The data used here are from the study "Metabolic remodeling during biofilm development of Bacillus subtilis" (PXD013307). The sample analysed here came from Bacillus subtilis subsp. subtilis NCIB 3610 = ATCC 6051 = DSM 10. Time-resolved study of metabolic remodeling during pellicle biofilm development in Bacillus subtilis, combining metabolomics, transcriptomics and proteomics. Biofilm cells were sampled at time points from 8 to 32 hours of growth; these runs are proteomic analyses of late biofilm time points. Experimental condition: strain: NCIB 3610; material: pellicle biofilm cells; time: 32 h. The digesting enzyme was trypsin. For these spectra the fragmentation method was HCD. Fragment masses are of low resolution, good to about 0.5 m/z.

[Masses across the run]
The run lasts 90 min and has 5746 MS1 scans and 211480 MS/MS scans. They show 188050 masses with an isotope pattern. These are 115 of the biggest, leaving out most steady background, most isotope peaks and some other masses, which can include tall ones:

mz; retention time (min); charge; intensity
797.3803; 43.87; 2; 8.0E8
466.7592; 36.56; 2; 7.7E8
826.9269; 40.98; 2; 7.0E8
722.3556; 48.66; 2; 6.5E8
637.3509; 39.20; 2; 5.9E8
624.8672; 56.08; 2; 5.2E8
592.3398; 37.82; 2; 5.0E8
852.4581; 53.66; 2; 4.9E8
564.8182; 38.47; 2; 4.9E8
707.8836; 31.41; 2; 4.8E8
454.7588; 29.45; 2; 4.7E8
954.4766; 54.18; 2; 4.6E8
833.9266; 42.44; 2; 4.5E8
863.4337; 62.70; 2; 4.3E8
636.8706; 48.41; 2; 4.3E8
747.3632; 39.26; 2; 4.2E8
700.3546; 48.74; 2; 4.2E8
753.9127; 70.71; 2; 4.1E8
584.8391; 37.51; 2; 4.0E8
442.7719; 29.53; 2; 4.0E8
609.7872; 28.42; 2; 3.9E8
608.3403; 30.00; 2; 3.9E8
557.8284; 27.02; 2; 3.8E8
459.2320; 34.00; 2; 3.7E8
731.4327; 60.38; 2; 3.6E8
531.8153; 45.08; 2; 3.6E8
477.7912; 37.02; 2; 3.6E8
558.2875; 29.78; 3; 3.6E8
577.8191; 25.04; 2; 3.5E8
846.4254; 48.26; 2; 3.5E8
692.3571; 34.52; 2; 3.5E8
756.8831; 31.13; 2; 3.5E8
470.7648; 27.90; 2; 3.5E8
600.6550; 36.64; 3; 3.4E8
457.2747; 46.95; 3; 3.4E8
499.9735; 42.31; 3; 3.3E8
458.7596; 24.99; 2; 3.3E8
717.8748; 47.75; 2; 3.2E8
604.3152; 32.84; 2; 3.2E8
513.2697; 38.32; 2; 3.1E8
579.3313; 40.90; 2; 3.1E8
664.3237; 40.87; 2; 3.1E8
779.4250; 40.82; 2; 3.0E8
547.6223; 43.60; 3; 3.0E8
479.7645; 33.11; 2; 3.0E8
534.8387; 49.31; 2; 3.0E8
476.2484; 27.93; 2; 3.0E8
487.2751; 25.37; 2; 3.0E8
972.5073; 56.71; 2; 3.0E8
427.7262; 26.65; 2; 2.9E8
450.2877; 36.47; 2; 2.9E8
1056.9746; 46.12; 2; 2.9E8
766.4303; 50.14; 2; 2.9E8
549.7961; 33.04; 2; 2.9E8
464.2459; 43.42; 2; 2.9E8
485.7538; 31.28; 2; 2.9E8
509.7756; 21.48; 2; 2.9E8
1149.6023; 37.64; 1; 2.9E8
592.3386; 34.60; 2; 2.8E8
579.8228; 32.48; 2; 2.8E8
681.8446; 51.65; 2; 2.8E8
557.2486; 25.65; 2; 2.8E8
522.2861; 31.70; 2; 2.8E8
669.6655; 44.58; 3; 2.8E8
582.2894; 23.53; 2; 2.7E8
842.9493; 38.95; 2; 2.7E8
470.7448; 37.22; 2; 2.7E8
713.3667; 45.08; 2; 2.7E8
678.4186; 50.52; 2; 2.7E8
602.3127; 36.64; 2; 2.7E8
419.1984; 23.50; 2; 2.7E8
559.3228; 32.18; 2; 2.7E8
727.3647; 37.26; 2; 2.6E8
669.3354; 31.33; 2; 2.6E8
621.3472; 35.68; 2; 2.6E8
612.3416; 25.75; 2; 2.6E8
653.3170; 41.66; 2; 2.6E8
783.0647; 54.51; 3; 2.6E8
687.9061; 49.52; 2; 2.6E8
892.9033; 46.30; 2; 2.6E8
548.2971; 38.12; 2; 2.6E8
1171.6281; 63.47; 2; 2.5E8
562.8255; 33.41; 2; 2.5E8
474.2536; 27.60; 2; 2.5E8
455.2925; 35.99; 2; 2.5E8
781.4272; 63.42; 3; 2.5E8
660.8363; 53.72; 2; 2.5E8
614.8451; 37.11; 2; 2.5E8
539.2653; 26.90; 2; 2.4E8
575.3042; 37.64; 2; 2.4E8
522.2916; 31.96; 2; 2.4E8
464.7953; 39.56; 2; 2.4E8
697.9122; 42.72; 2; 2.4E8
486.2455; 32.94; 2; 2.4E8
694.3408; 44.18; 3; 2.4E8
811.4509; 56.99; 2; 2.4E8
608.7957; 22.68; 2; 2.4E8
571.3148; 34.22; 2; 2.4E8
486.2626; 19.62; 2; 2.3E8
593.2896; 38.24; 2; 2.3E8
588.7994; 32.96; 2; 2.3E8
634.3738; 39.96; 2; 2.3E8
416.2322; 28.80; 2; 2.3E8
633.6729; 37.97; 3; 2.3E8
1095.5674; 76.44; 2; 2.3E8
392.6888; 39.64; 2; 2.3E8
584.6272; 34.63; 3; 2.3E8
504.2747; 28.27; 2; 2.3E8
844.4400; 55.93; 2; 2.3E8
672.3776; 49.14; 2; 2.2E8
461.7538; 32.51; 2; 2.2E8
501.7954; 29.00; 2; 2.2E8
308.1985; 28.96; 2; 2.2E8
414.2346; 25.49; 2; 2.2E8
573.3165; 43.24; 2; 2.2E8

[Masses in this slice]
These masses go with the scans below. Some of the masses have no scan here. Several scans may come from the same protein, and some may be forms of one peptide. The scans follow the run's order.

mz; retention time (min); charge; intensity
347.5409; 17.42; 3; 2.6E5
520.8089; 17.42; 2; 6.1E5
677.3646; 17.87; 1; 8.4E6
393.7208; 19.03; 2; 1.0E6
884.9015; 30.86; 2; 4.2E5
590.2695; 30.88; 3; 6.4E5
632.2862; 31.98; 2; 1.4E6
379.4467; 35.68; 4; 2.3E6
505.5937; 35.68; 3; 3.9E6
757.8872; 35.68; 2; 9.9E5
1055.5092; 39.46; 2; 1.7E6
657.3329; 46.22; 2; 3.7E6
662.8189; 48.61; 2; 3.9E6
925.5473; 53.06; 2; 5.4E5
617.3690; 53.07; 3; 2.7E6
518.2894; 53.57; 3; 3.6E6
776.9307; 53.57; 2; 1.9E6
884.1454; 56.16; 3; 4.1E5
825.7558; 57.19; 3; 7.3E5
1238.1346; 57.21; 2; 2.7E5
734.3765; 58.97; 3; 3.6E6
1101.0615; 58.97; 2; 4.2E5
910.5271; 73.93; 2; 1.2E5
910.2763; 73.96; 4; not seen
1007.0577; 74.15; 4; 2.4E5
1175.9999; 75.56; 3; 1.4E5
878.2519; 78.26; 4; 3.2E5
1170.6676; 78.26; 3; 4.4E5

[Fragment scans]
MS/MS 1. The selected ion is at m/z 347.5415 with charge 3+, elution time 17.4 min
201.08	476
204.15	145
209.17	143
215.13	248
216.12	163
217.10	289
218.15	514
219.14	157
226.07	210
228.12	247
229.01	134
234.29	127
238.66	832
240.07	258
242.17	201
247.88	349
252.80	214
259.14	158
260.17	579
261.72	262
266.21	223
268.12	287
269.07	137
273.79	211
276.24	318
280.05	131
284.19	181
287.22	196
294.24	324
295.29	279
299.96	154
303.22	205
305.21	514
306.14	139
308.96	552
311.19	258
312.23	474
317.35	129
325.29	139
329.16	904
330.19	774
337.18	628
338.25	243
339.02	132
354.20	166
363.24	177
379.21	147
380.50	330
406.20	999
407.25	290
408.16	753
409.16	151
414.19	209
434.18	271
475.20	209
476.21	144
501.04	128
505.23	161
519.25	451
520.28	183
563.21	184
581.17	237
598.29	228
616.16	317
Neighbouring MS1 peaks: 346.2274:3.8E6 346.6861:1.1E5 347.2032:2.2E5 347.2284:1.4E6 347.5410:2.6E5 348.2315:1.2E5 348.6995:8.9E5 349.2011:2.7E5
Top hit: QKPAPLTSAK
Confidence: confident
Runners-up: none
Source protein: Probable 3-hydroxyacyl-CoA dehydrogenase (fadN, O32178)
Annotated peaks: y2 +AK (218.15); y3 +S (305.21); y4 +T (406.20); y5 +L (519.25); y5(2+) (260.17); y6(2+) +P (308.96); b3 +QKP (354.20); b5(2+) +AP (261.72); b2-NH3 (240.07); y5+i (520.28)

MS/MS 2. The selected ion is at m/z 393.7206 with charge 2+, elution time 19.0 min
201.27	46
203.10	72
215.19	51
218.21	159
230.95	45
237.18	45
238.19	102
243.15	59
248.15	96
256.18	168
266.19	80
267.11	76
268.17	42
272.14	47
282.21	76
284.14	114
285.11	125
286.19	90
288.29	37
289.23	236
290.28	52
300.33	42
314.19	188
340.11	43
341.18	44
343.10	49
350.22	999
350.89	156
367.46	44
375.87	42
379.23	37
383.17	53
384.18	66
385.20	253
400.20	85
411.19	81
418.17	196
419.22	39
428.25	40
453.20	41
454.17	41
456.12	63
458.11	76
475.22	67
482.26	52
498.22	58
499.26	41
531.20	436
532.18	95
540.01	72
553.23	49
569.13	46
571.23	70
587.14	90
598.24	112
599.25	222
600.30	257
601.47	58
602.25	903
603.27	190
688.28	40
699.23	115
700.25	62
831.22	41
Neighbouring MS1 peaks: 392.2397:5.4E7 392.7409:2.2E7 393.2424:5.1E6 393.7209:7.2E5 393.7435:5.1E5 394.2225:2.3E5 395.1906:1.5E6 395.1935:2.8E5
Top hit: SPALEAAK
Confidence: confident
Runners-up: none
Source protein: Probable 3-hydroxyacyl-CoA dehydrogenase (fadN, O32178)
Annotated peaks: y2 +AK (218.21); y3 +A (289.23); y4 +E (418.17); y5 +L (531.20); y6 +A (602.25); y7 +P (699.23); y7(2+) (350.22); b3 +SPA (256.18); b5 +LE (498.22); b6 +A (569.13); y3-NH3 (272.14); y4-H2O (400.20); b3-H2O (238.19); y4+i (419.22); y5+i (532.18); y6+i (603.27); y7+i (700.25)

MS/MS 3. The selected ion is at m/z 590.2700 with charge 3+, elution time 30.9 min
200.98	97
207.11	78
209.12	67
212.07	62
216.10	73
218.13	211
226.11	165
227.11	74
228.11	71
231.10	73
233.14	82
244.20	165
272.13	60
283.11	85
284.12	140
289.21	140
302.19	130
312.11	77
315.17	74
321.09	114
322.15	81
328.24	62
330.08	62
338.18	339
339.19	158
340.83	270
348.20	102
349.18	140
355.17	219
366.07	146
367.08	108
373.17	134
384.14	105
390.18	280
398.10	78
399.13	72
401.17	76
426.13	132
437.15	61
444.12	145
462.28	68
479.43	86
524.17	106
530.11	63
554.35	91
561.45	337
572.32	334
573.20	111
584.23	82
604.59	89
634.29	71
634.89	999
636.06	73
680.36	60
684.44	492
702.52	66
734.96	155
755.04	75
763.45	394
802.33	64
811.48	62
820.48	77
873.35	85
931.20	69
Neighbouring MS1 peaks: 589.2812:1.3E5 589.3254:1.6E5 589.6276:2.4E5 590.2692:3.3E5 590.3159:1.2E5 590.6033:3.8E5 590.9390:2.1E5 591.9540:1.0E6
Top hit: ENGTVFYYDRGEYR
Confidence: confident
Runners-up: none
Source protein: Probable 3-hydroxyacyl-CoA dehydrogenase (fadN, O32178)
Annotated peaks: y2 +YR (338.18); y4 +GE (524.17); y5 +R (680.36); y5(2+) (340.83); y8(2+) +YYD (561.45); y9(2+) +F (634.89); y10(2+) +V (684.44); y11(2+) +T (734.96); y12(2+) +G (763.45); y13(2+) +N (820.48); b2 +EN (244.20); y2-NH3 (321.09); b2-H2O (226.11); b3-H2O (283.11); b3-NH3 (284.12); b4-H2O (384.14); a2 (216.10)

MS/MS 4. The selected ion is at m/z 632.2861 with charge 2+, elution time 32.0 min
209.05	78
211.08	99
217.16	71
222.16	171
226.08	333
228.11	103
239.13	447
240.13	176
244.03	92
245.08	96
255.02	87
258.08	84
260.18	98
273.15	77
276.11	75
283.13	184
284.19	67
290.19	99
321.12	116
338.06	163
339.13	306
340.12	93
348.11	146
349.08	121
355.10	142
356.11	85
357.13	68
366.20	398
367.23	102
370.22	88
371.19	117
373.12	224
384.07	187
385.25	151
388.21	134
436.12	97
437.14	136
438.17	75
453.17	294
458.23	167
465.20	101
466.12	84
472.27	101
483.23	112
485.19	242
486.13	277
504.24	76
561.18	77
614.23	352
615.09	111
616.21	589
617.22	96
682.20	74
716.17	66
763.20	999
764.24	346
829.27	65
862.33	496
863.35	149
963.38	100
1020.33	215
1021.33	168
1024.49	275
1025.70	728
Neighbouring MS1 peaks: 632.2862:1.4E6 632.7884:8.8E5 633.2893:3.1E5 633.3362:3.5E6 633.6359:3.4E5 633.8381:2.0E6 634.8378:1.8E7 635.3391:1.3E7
Top hit: ENGTVFYYDR
Confidence: confident
Runners-up: none
Source protein: Probable 3-hydroxyacyl-CoA dehydrogenase (fadN, O32178)
Annotated peaks: y2 +DR (290.19); y3 +Y (453.17); y4 +Y (616.21); y5 +F (763.20); y6 +V (862.33); y7 +T (963.38); y8 +G (1020.33); b2 +EN (244.03); y3-NH3 (436.12); b2-H2O (226.08); b3-H2O (283.13); b4-H2O (384.07); b5-H2O (483.23); y4+i (617.22); y5+i (764.24); y6+i (863.35); y8+i (1021.33)

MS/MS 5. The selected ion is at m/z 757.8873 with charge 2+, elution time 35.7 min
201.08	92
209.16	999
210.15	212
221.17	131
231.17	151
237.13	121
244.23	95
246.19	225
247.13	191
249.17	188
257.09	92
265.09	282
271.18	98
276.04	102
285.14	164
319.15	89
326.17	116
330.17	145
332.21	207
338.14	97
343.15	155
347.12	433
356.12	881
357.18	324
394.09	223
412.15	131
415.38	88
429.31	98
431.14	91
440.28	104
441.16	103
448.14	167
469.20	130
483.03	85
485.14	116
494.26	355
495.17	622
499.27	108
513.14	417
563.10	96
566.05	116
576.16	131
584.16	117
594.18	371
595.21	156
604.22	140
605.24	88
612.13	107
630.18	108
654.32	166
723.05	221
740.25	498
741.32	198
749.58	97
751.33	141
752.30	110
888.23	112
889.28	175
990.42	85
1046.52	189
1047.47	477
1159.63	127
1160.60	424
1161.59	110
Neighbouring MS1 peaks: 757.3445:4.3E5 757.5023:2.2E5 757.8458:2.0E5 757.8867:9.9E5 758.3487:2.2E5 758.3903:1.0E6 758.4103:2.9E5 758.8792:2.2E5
Top hit: AHFLGTHFFNPAR
Confidence: confident
Runners-up: none
Source protein: Probable 3-hydroxyacyl-CoA dehydrogenase (fadN, O32178)
Annotated peaks: y2 +AR (246.19); y3 +P (343.15); y5 +FN (604.22); y6 +F (751.33); y8(2+) +TH (495.17); y9 +G (1046.52); y10 +L (1159.63); b2 +AH (209.16); b3 +F (356.12); b4 +L (469.20); y3-NH3 (326.17); y4-NH3 (440.28); b3-H2O (338.14)

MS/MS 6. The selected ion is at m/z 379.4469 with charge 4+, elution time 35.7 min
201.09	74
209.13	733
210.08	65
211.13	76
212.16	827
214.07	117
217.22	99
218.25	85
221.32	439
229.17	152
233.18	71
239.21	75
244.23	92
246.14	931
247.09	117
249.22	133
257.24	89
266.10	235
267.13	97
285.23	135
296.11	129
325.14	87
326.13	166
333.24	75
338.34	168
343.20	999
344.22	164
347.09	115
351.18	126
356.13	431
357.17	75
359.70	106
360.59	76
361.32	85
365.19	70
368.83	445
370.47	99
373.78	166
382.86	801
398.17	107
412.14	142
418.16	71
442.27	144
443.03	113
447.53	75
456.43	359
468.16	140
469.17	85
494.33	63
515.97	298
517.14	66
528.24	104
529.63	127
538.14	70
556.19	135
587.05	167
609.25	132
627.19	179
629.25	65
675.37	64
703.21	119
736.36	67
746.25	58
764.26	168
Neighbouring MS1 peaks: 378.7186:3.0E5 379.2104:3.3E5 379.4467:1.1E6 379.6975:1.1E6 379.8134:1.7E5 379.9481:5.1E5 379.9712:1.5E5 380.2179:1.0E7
The same neutral mass as scan 5, in a different charge state and at about the same time. Shared peaks include scan 5's b2, b3, y2 and y3.
Top hit: AHFLGTHFFNPAR
Confidence: confident
Runners-up: none
Source protein: Probable 3-hydroxyacyl-CoA dehydrogenase (fadN, O32178)
Annotated peaks: y2 +AR (246.14); y3 +P (343.20); b2 +AH (209.13); b3 +F (356.13); b7(2+) (382.86); b8(2+) +F (456.43); b10(2+) +FN (587.05); y3-H2O (325.14); y3-NH3 (326.13); b6-H2O (609.25); b7-H2O(2+) (373.78); y4(2+) or y2-NH3 (229.17); b3+i (357.17)

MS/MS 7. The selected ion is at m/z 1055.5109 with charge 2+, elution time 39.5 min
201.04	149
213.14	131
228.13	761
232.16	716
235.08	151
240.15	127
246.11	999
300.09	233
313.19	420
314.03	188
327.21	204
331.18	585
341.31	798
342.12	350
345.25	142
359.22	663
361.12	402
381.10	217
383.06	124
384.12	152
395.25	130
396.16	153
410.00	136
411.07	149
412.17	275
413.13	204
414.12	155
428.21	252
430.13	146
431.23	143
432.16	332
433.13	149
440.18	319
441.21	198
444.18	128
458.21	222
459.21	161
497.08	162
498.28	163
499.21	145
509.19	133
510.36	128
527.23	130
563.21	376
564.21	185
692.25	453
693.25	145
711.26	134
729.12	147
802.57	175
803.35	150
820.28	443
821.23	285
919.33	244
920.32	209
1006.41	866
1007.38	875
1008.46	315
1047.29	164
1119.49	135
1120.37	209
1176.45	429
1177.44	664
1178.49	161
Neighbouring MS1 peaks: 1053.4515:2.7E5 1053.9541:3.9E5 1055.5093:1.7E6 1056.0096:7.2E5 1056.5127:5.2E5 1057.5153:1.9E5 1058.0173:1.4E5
Top hit: TGSIVSSNTSGISVQEMAEGR
Confidence: confident
Runners-up: none
Source protein: Probable 3-hydroxyacyl-CoA dehydrogenase (fadN, O32178)
Annotated peaks: y2 +GR (232.16); y3 +E (361.12); y4 +A (432.16); y5 +M (563.21); y6 +E (692.25); y7 +Q (820.28); y8 +V (919.33); y9 +S (1006.41); y10 +I (1119.49); y11 +G (1176.45); b3 +TGS (246.11); b4 +I (359.22); b5 +V (458.21); b3-H2O (228.13); b5-H2O (440.18); b6-H2O (527.23); a4 (331.18); a5 (430.13); y5+i (564.21); y6+i (693.25); y7+i (821.23)

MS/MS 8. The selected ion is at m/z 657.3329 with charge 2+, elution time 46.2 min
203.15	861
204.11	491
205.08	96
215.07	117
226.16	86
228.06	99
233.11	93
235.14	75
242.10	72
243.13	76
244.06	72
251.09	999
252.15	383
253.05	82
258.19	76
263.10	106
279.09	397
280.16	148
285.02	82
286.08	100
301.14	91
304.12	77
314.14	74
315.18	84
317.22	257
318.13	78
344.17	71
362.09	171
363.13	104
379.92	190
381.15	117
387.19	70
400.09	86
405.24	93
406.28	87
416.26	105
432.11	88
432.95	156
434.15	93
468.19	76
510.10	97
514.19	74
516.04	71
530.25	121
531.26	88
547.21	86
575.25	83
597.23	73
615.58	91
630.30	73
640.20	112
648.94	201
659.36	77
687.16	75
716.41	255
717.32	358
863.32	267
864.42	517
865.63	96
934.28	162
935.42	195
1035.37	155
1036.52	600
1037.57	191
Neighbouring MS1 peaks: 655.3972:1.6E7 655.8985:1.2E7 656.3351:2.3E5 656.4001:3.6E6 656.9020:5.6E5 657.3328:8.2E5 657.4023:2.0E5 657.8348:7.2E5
Top hit: FMTAFGENVLGK
Confidence: confident
Runners-up: none
Source protein: Probable 3-hydroxyacyl-CoA dehydrogenase (fadN, O32178)
Annotated peaks: y3 +LGK (317.22); y4 +V (416.26); y5 +N (530.25); y6 +E (659.36); y7 +G (716.41); y8 +F (863.32); y8(2+) (432.11); y9 +A (934.28); y10 +T (1035.37); b2 +FM (279.09); b3 +T (379.92); b3-H2O (362.09); a2 (251.09)

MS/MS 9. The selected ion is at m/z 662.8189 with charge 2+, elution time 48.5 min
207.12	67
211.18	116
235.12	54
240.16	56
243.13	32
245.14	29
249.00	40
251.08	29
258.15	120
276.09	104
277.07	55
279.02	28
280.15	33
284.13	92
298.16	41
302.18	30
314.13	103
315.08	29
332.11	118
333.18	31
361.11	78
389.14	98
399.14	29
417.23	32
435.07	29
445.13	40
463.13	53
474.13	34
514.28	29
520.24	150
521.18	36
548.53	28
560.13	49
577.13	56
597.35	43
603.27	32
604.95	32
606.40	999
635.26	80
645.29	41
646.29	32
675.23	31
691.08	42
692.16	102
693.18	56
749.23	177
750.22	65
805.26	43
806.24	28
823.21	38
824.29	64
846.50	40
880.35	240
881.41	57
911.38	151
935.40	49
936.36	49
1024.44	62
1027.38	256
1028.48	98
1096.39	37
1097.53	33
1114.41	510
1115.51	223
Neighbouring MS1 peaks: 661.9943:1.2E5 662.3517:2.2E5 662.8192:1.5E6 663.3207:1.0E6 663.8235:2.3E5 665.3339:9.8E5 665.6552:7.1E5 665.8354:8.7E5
Top hit: IPSFMNDMLEK
Confidence: tentative
Runners-up: LPSFMNDMLEK, tentative
Source protein: Probable 3-hydroxyacyl-CoA dehydrogenase (fadN, O32178)
Annotated peaks (best match): y2 +EK (276.09); y3 +L (389.14); y4 +M (520.24); y5 +D (635.26); y6 +N (749.23); y7 +M (880.35); y8 +F (1027.38); y8(2+) (514.28); y9 +S (1114.41); y10(2+) +P (606.40); b2 +IP (211.18); b3 +S (298.16); b4 +F (445.13); b7 +MND (805.26); b8 +M (936.36); y2-H2O (258.15); y9-H2O (1096.39); b3-H2O (280.15); a4 (417.23); y4+i (521.18); y6+i (750.22); b7+i (806.24); y7+i (881.41); y8+i (1028.48); y9+i (1115.51)

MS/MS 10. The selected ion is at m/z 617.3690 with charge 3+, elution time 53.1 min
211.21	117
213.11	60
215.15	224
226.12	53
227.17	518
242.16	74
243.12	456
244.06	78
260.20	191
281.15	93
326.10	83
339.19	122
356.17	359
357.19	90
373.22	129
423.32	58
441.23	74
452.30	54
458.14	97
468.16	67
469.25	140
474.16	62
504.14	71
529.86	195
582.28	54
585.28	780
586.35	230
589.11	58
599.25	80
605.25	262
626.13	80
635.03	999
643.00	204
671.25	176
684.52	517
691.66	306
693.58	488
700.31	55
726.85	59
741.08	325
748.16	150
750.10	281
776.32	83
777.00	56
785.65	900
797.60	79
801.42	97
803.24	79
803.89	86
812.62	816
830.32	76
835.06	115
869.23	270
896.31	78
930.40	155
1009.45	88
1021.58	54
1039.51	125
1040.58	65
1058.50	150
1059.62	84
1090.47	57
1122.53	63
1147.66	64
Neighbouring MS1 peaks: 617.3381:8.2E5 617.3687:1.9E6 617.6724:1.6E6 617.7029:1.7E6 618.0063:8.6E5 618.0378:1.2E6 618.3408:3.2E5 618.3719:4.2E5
Top hit: LLEIIPIKETDPDILK
Confidence: confident
Runners-up: none
Source protein: Probable 3-hydroxyacyl-CoA dehydrogenase (fadN, O32178)
Annotated peaks: y2 +LK (260.20); y3 +I (373.22); y5 +PD (585.28); y6 +D (700.31); y7 +T (801.42); y8 +E (930.40); y9 +K (1058.50); y9(2+) (529.86); y11(2+) +PI (635.03); y12(2+) +I (691.66); y13(2+) +I (748.16); y14(2+) +E (812.62); y15(2+) +L (869.23); b2 +LL (227.17); b3 +E (356.17); b4 +I (469.25); b5 +I (582.28); y2-H2O (242.16); y2-NH3 (243.12); a4 (441.23); y14-NH3(2+) or y14-H2O(2+) (803.89); b3+i (357.19); y9+i (1059.62)

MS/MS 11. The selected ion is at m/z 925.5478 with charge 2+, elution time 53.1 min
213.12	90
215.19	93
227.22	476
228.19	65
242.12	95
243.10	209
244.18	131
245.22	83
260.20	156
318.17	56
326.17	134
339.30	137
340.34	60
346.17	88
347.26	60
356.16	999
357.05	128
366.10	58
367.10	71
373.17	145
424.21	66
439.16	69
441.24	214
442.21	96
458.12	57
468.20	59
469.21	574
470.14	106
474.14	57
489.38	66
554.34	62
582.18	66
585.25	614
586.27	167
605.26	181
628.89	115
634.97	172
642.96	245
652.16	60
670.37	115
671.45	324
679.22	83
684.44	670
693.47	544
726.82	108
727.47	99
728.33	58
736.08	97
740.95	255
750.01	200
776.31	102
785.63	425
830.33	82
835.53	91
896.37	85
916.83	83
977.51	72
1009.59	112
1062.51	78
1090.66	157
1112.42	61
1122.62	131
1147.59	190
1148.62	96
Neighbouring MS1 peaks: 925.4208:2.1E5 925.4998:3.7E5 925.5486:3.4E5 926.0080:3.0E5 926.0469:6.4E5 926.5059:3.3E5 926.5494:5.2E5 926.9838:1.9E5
Same neutral mass as scan 10, in a different charge state and at about the same time. The peaks in common include scan 10's b2, b3, b4, b5, y2, y3, y5 and y11(2+).
Top hit: LLEIIPIKETDPDILK
Confidence: confident
Runners-up: none
Source protein: Probable 3-hydroxyacyl-CoA dehydrogenase (fadN, O32178)
Annotated peaks: y2 +LK (260.20); y3 +I (373.17); y5 +PD (585.25); y11(2+) (634.97); b2 +LL (227.22); b3 +E (356.16); b4 +I (469.21); b5 +I (582.18); b6 +P (679.22); y2-H2O (242.12); y2-NH3 (243.10); a4 (441.24); a5 (554.34); a10 (1122.62); b3+i (357.05); b4+i (470.14); y5+i (586.27)

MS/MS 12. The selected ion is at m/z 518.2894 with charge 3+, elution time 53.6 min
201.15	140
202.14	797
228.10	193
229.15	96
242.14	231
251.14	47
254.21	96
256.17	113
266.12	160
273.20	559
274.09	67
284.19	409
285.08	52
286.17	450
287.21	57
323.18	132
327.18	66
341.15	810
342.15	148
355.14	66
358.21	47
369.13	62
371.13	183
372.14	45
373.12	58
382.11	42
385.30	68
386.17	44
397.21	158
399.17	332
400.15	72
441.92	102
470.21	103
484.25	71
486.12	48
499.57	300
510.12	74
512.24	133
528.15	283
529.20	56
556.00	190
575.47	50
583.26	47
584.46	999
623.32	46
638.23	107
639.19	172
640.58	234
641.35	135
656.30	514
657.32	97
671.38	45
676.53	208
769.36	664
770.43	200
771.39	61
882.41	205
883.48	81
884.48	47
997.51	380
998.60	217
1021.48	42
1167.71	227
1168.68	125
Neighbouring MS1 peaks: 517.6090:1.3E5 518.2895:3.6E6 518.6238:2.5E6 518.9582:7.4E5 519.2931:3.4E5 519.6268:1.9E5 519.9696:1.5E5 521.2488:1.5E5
Top hit: SNAIGLDIIQMIHK
Confidence: confident
Runners-up: none
Source protein: Probable 3-hydroxyacyl-CoA dehydrogenase (fadN, O32178)
Annotated peaks: y2 +HK (284.19); y3 +I (397.21); y4 +M (528.15); y5 +Q (656.30); y6 +I (769.36); y6(2+) (385.30); y7 +I (882.41); y7(2+) (441.92); y8 +D (997.51); y8(2+) (499.57); y9(2+) +L (556.00); y9(3+) (371.13); y10 +G (1167.71); y10(2+) (584.46); y12(2+) +AI (676.53); b2 +SN (202.14); b3 +A (273.20); b7 (671.38); y2-H2O (266.12); y5-H2O (638.23); y5-NH3 (639.19); y10-H2O(2+) (575.47); b4-NH3 (369.13); a4 (358.21); p-H2O(3+) (512.24); y4+i (529.20); y5+i (657.32); y6+i (770.43); y7+i (883.48); y8+i (998.60); y10+i (1168.68)

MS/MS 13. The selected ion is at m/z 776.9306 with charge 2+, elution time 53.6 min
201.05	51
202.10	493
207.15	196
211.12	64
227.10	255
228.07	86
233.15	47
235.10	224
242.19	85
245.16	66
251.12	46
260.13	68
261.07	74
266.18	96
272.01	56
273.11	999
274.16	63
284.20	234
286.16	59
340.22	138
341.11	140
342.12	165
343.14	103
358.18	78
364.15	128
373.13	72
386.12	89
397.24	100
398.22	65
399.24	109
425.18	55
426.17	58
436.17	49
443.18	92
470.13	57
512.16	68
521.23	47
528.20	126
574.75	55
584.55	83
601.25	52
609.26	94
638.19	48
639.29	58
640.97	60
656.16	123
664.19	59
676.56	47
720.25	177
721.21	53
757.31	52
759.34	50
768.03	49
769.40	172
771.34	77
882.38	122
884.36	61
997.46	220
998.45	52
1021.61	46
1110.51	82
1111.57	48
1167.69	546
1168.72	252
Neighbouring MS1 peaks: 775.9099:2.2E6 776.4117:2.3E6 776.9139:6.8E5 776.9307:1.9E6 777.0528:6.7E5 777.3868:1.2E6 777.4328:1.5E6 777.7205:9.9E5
The same neutral mass as scan 12, in a different charge state and at about the same time. Recurring here: that scan's y4, y5, y6, y7, y8, y10, y10(2+) and y12(2+).
Top hit: SNAIGLDIIQMIHK
Confidence: confident
Runners-up: none
Source protein: Probable 3-hydroxyacyl-CoA dehydrogenase (fadN, O32178)
Annotated peaks: y2 +HK (284.20); y3 +I (397.24); y4 +M (528.20); y5 +Q (656.16); y6 +I (769.40); y7 +I (882.38); y8 +D (997.46); y9 +L (1110.51); y10 +G (1167.69); y10(2+) (584.55); y11(2+) +I (640.97); y12(2+) +A (676.56); b2 +SN (202.10); b3 +A (273.11); b4 +I (386.12); b5 +G (443.18); y2-H2O (266.18); y5-NH3 (639.29); b5-H2O (425.18); b5-NH3 (426.17); a3 (245.16); a4 (358.18); p-H2O(2+) (768.03); y8+i (998.45); y9+i (1111.57); y10+i (1168.72)

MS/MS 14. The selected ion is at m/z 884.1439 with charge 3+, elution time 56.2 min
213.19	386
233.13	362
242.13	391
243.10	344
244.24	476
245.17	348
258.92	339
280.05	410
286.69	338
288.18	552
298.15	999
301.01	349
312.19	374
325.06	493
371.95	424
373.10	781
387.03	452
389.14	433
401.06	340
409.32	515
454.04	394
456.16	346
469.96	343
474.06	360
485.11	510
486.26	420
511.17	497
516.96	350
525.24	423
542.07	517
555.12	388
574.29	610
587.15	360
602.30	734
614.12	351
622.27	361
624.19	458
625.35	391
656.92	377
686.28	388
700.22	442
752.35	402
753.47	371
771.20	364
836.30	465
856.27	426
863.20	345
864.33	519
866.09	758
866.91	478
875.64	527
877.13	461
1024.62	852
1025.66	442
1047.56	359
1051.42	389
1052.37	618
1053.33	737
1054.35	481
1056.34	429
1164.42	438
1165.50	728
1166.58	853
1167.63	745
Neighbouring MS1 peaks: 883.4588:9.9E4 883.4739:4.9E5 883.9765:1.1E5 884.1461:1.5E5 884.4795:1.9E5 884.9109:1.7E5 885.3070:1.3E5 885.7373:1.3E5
Top hit: ELENKTGEQLYPTLLFEQKTIR
Confidence: fairly confident
Runners-up: none
Source protein: PksC (pksC, Q0PEX6)
Annotated peaks: y2 +IR (288.18); y3 +T (389.14); y14(2+) (875.64); b13(2+) (752.35)

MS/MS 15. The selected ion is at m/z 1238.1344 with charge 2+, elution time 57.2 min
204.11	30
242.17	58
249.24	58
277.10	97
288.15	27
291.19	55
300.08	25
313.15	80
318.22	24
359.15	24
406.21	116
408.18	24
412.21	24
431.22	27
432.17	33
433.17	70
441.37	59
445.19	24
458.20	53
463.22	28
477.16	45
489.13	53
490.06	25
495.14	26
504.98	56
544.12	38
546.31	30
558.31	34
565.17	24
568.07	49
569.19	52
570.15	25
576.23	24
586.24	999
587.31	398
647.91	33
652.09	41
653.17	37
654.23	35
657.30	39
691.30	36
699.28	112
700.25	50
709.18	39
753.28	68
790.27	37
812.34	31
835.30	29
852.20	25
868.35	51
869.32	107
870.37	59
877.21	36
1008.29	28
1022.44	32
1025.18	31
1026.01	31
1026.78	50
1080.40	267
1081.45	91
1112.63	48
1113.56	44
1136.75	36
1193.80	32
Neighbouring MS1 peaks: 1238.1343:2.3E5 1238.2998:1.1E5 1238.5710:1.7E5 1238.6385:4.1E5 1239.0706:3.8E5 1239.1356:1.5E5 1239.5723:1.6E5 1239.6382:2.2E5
Top hit: IQAASEAYMGLVESGVGLIPGGGGNK
Confidence: fairly confident
Runners-up: none
Source protein: Probable 3-hydroxyacyl-CoA dehydrogenase (fadN, O32178)
Annotated peaks: y3 +GNK (318.22); y5 +GG (432.17); y6 +G (489.13); y7 +P (586.24); y8 +I (699.28); y9 +L (812.34); y10 +G (869.32); y13 +SGV (1112.63); b2 +IQ (242.17); b3 +A (313.15); b10 (1022.44); y3-H2O (300.08); y7-NH3 (569.19); y7-NH3+i (570.15); y7+i (587.31); y8+i (700.25); y10+i (870.37)

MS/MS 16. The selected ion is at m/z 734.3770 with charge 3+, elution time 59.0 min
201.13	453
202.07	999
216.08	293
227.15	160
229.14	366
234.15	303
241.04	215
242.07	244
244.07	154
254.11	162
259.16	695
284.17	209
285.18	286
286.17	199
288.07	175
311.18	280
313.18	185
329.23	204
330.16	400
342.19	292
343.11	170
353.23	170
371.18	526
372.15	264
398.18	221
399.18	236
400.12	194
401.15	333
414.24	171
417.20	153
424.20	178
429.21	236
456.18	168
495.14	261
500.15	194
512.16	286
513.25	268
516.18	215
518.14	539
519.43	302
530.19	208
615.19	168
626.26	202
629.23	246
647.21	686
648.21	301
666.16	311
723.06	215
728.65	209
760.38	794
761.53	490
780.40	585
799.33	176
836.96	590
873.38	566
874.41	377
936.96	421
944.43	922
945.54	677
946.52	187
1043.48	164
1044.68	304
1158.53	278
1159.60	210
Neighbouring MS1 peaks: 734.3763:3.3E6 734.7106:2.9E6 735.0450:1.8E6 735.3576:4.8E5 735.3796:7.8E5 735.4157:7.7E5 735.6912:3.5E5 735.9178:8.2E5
Top hit: NSGASLIDLGDDVALLEFHSK
Confidence: confident
Runners-up: none
Source protein: Probable 3-hydroxyacyl-CoA dehydrogenase (fadN, O32178)
Annotated peaks: y2 +SK (234.15); y3 +H (371.18); y4 +F (518.14); y5 +E (647.21); y6 +L (760.38); y7 +L (873.38); y8 +A (944.43); y12(2+) (666.16); y17(2+) (936.96); b2 +NS (202.07); b3 +G (259.16); b4 +A (330.16); b5 +S (417.20); b6 +L (530.19); y2-H2O (216.08); y3-H2O (353.23); y4-H2O (500.15); b3-H2O (241.04); b3-NH3 (242.07); b5-H2O (399.18); b6-H2O (512.16); b7-NH3 (626.26); b13(2+) or y5-H2O (629.23); y9 or b11 (1043.48); b12 or y10 (1158.53); p-H2O(3+) (728.65); y5+i (648.21); y6+i (761.53); y7+i (874.41); y8+i (945.54)

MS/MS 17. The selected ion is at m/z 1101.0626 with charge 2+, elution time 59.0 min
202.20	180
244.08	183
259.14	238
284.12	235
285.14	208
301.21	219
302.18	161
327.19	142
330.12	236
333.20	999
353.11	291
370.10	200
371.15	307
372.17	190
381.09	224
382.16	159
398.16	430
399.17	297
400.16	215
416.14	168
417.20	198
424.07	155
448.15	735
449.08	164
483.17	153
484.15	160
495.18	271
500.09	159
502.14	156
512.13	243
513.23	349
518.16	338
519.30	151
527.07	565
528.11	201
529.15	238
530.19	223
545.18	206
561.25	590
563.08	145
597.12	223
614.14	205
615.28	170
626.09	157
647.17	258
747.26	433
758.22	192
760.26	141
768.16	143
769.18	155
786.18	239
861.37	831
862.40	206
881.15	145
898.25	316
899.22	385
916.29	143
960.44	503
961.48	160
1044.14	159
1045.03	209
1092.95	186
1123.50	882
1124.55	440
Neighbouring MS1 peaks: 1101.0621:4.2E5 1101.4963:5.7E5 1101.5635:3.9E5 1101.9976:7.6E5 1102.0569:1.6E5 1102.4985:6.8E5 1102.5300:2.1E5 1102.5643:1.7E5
The same neutral mass as scan 16, at another charge and at about the same time. Shared peaks include that scan's b2, b3, b4, b5, y3, y4, y5 and y6.
Top hit: NSGASLIDLGDDVALLEFHSK
Confidence: confident
Runners-up: none
Source protein: Probable 3-hydroxyacyl-CoA dehydrogenase (fadN, O32178)
Annotated peaks: y3 +HSK (371.15); y4 +F (518.16); y5 +E (647.17); y6 +L (760.26); y20(2+) (1044.14); b2 +NS (202.20); b3 +G (259.14); b4 +A (330.12); b5 +S (417.20); b8 +LID (758.22); y3-H2O (353.11); b6-H2O (512.13); b6-NH3 (513.23); a6 (502.14); y4+i (519.30)

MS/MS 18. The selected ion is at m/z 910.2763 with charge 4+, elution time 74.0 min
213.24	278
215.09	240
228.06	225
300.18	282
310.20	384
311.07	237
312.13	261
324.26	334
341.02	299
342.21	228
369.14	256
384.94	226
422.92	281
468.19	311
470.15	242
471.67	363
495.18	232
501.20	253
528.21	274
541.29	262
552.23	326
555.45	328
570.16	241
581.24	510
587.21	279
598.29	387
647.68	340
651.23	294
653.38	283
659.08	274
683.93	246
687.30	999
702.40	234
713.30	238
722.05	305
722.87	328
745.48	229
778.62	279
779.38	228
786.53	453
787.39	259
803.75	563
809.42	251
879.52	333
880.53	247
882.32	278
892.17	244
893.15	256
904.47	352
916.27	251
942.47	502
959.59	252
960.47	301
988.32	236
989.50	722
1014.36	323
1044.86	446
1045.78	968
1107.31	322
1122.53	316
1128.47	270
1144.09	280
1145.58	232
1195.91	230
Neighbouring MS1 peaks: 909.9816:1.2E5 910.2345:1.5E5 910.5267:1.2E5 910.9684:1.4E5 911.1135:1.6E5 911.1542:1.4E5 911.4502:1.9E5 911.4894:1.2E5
Top hit: KAAVLGSGVMGSGIAAHLANIGIPVLLLDIVPNDLTK
Confidence: fairly confident
Runners-up: none
Source protein: Probable 3-hydroxyacyl-CoA dehydrogenase (fadN, O32178)
Annotated peaks: y6 (687.30); y7 +V (786.53); y9 +DI (1014.36); b21(2+) (960.47); b23(2+) +GI (1044.86); y7+i (787.39)

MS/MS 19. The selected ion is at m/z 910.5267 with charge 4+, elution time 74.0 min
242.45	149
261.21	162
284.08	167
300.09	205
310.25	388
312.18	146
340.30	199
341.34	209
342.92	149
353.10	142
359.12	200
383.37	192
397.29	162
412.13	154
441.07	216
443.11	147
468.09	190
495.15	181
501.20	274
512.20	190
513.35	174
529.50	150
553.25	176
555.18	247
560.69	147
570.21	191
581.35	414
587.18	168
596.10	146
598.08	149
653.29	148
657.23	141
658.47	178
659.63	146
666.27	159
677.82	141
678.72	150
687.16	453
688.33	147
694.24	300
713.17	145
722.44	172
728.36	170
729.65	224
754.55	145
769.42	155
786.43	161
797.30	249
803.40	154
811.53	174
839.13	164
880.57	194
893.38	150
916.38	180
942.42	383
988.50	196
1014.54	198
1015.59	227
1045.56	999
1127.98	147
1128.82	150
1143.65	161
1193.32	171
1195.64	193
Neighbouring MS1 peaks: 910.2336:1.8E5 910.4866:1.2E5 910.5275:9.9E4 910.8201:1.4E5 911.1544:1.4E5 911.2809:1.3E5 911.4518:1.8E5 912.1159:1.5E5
Top hit: KAAVLGSGVMGSGIAAHLANIGIPVLLLDIVPNDLTK via the M+1 peak
Confidence: doubtful
Runners-up: none
Source protein: Probable 3-hydroxyacyl-CoA dehydrogenase (fadN, O32178), if the peptide is right
Annotated peaks: y6 (687.16); y7 +V (786.43); y9 +DI (1014.54); b5(2+) (242.45); b8(2+) +GSG (342.92); b17(2+) (754.55); b22(2+) (988.50); b23(2+) +I (1045.56); y7-NH3 (769.42); y6+i (688.33)

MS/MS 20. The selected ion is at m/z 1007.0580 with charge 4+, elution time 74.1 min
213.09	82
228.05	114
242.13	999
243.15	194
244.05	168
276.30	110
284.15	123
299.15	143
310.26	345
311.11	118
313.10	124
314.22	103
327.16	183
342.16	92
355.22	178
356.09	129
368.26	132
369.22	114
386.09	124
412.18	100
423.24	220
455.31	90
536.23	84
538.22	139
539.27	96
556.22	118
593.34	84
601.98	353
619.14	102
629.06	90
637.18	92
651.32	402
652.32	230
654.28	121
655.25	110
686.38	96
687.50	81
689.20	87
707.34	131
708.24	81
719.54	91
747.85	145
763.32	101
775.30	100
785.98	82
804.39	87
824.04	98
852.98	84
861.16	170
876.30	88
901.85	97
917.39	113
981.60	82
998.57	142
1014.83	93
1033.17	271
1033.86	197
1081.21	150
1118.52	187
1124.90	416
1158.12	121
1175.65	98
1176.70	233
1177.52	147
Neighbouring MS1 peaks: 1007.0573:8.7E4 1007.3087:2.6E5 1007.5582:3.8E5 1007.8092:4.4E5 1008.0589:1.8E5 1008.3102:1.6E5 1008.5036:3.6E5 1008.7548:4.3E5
Top hit: AAVLGSGVMGSGIAAHLANIGIPVLLLDIVPNDLTKEEEK
Confidence: fairly confident
Runners-up: none
Source protein: Probable 3-hydroxyacyl-CoA dehydrogenase (fadN, O32178)
Annotated peaks: y2 +EK (276.30); y6 (763.32); y7 +L (876.30); y10(2+) +PND (601.98); y11(2+) +V (651.32); b3 +AAV (242.13); b4 +L (355.22); b5 +G (412.18); b7 +SG (556.22); b7-H2O (538.22)

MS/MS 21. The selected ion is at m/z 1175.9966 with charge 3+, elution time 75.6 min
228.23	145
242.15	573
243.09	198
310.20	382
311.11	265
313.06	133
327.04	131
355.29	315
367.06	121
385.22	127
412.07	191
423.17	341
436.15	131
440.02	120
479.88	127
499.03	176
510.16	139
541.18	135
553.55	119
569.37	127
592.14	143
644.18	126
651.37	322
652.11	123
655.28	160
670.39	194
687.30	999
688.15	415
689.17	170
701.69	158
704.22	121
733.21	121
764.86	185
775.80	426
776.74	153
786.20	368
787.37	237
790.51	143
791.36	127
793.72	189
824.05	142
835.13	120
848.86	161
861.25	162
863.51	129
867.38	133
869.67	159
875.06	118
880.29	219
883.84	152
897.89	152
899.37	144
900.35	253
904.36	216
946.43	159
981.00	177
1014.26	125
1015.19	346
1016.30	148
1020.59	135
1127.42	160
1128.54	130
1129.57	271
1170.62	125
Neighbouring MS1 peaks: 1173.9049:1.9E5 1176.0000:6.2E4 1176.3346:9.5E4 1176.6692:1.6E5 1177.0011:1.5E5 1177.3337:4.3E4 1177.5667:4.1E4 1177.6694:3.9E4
Against scan 18, this peptide measures about 112.11 Da lighter. Recurring here: scan 18's y6, y7 and y9. Shifted by that mass, divided by the ion's charge: scan 18's b21(2+) to 904.36 (b20(2+) here).
Top hit: AAVLGSGVM(ox)GSGIAAHLANIGIPVLLLDIVPNDLTK
Confidence: fairly confident
Runners-up: none
Source protein: Probable 3-hydroxyacyl-CoA dehydrogenase (fadN, O32178)
Annotated peaks: y6 (687.30); y7 +V (786.20); y8 +I (899.37); y9 +D (1014.26); y10 +L (1127.42); y14(2+) (775.80); b3 +AAV (242.15); b4 +L (355.29); b5 +G (412.07); b6 +S (499.03); b8 +GV (655.28); b11 +M(ox)GS (946.43); b18(2+) (790.51); b20(2+) +NI (904.36); y6+i (688.15); y7+i (787.37); y10+i (1128.54)

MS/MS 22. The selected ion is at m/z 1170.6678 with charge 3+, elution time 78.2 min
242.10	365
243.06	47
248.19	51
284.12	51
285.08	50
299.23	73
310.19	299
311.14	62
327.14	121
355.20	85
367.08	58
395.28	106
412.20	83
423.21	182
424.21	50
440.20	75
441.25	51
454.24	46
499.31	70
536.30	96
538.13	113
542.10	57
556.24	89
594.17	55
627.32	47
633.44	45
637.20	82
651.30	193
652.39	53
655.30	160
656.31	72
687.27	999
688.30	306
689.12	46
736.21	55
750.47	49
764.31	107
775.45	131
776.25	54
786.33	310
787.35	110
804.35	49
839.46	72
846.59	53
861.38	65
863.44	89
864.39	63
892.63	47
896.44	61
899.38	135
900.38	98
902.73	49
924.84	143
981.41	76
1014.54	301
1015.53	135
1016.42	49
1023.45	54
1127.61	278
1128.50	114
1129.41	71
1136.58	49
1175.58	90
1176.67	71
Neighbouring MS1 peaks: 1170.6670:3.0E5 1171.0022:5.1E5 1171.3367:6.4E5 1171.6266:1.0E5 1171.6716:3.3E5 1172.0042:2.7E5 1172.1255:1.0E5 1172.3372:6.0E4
Compared with scan 21, this peptide measures about 15.99 Da lighter. Shared peaks include that scan's b5, b6, b8, y6, y8, y9, y10 and y14(2+).
Top hit: AAVLGSGVMGSGIAAHLANIGIPVLLLDIVPNDLTK
Confidence: fairly confident
Runners-up: none
Source protein: Probable 3-hydroxyacyl-CoA dehydrogenase (fadN, O32178)
Annotated peaks: y2 +TK (248.19); y6 (687.27); y8 +IV (899.38); y9 +D (1014.54); y10 +L (1127.61); y14(2+) (775.45); b3 +AAV (242.10); b4 +L (355.20); b5 +G (412.20); b6 +S (499.31); b7 +G (556.24); b8 +V (655.30); b19(2+) (839.46); b21(2+) +IG (924.84); b8-H2O (637.20); a4 (327.14); a8 (627.32); y7 or b9 (786.33); b8+i (656.31); y6+i (688.30); y8+i (900.38); y9+i (1015.53); y10+i (1128.50)

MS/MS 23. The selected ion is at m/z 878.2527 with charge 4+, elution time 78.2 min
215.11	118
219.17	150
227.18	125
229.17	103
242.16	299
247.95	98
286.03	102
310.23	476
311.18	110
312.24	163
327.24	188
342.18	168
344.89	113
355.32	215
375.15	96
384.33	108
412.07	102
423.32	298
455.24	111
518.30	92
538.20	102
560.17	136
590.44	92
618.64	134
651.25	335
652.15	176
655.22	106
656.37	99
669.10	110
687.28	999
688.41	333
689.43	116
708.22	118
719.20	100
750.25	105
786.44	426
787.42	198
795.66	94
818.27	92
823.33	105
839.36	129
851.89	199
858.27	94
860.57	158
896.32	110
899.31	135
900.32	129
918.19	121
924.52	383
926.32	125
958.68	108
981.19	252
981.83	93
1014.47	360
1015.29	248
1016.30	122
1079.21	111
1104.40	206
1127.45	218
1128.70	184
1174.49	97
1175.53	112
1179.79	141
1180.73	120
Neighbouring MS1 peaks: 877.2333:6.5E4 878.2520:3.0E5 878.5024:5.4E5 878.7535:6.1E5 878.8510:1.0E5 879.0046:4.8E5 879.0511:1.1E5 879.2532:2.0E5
Same neutral mass as scan 22, in a different charge state and at about the same time. The peaks in common include scan 22's b3, b4, b5, b8, b19(2+), b21(2+), y6 and y9.
Top hit: AAVLGSGVMGSGIAAHLANIGIPVLLLDIVPNDLTK
Confidence: fairly confident
Runners-up: none
Source protein: Probable 3-hydroxyacyl-CoA dehydrogenase (fadN, O32178)
Annotated peaks: y5 (590.44); y6 +P (687.28); y9 +DIV (1014.47); b3 +AAV (242.16); b4 +L (355.32); b5 +G (412.07); b8 +SGV (655.22); b19(2+) (839.36); b20(2+) +I (896.32); b21(2+) +G (924.52); b22(2+) +I (981.19); b24(2+) +PV (1079.21); b7-H2O (538.20); y7 or b9 (786.44); y6+i (688.41); y9+i (1015.29)

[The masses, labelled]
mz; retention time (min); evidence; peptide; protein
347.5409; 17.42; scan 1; QKPAPLTSAK; fadN
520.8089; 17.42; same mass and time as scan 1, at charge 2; QKPAPLTSAK; fadN
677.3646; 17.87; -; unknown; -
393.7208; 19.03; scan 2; SPALEAAK; fadN
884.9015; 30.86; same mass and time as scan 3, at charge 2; ENGTVFYYDRGEYR; fadN
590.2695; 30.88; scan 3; ENGTVFYYDRGEYR; fadN
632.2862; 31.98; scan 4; ENGTVFYYDR; fadN
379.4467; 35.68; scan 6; AHFLGTHFFNPAR; fadN
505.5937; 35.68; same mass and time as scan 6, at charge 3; AHFLGTHFFNPAR; fadN
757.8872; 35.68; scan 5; AHFLGTHFFNPAR; fadN
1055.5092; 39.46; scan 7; TGSIVSSNTSGISVQEMAEGR; fadN
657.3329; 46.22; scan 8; FMTAFGENVLGK; fadN
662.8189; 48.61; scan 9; IPSFMNDMLEK (I or L uncertain); fadN
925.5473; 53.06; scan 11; LLEIIPIKETDPDILK; fadN
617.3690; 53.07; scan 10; LLEIIPIKETDPDILK; fadN
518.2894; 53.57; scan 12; SNAIGLDIIQMIHK; fadN
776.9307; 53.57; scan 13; SNAIGLDIIQMIHK; fadN
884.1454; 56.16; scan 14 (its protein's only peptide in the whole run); ELENKTGEQLYPTLLFEQKTIR; pksC (rests on one peptide)
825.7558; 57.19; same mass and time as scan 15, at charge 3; IQAASEAYMGLVESGVGLIPGGGGNK; fadN
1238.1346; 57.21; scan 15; IQAASEAYMGLVESGVGLIPGGGGNK; fadN
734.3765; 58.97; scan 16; NSGASLIDLGDDVALLEFHSK; fadN
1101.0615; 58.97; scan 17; NSGASLIDLGDDVALLEFHSK; fadN
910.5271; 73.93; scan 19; KAAVLGSGVMGSGIAAHLANIGIPVLLLDIVPNDLTK via the M+1 peak (only a guess); fadN, if the peptide is right
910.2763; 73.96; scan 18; KAAVLGSGVMGSGIAAHLANIGIPVLLLDIVPNDLTK; fadN
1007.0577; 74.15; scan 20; AAVLGSGVMGSGIAAHLANIGIPVLLLDIVPNDLTKEEEK; fadN
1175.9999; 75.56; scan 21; AAVLGSGVM(ox)GSGIAAHLANIGIPVLLLDIVPNDLTK; fadN
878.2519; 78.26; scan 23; AAVLGSGVMGSGIAAHLANIGIPVLLLDIVPNDLTK; fadN
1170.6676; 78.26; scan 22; AAVLGSGVMGSGIAAHLANIGIPVLLLDIVPNDLTK; fadN

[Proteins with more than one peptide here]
- Scans 1, 2, 3, 4, 5, 6, 7, 8, 9, 10, 11, 12, 13, 15, 16, 17, 18, 20, 21, 22 and 23: 15 peptides of Probable 3-hydroxyacyl-CoA dehydrogenase (fadN, O32178). These scans cover residues 7-47, 72-81, 128-148, 154-166, 170-197, 283-293, 330-337, 441-454, 478-512 and 597-622 of its 789 residues. Scan 19 may belong here too.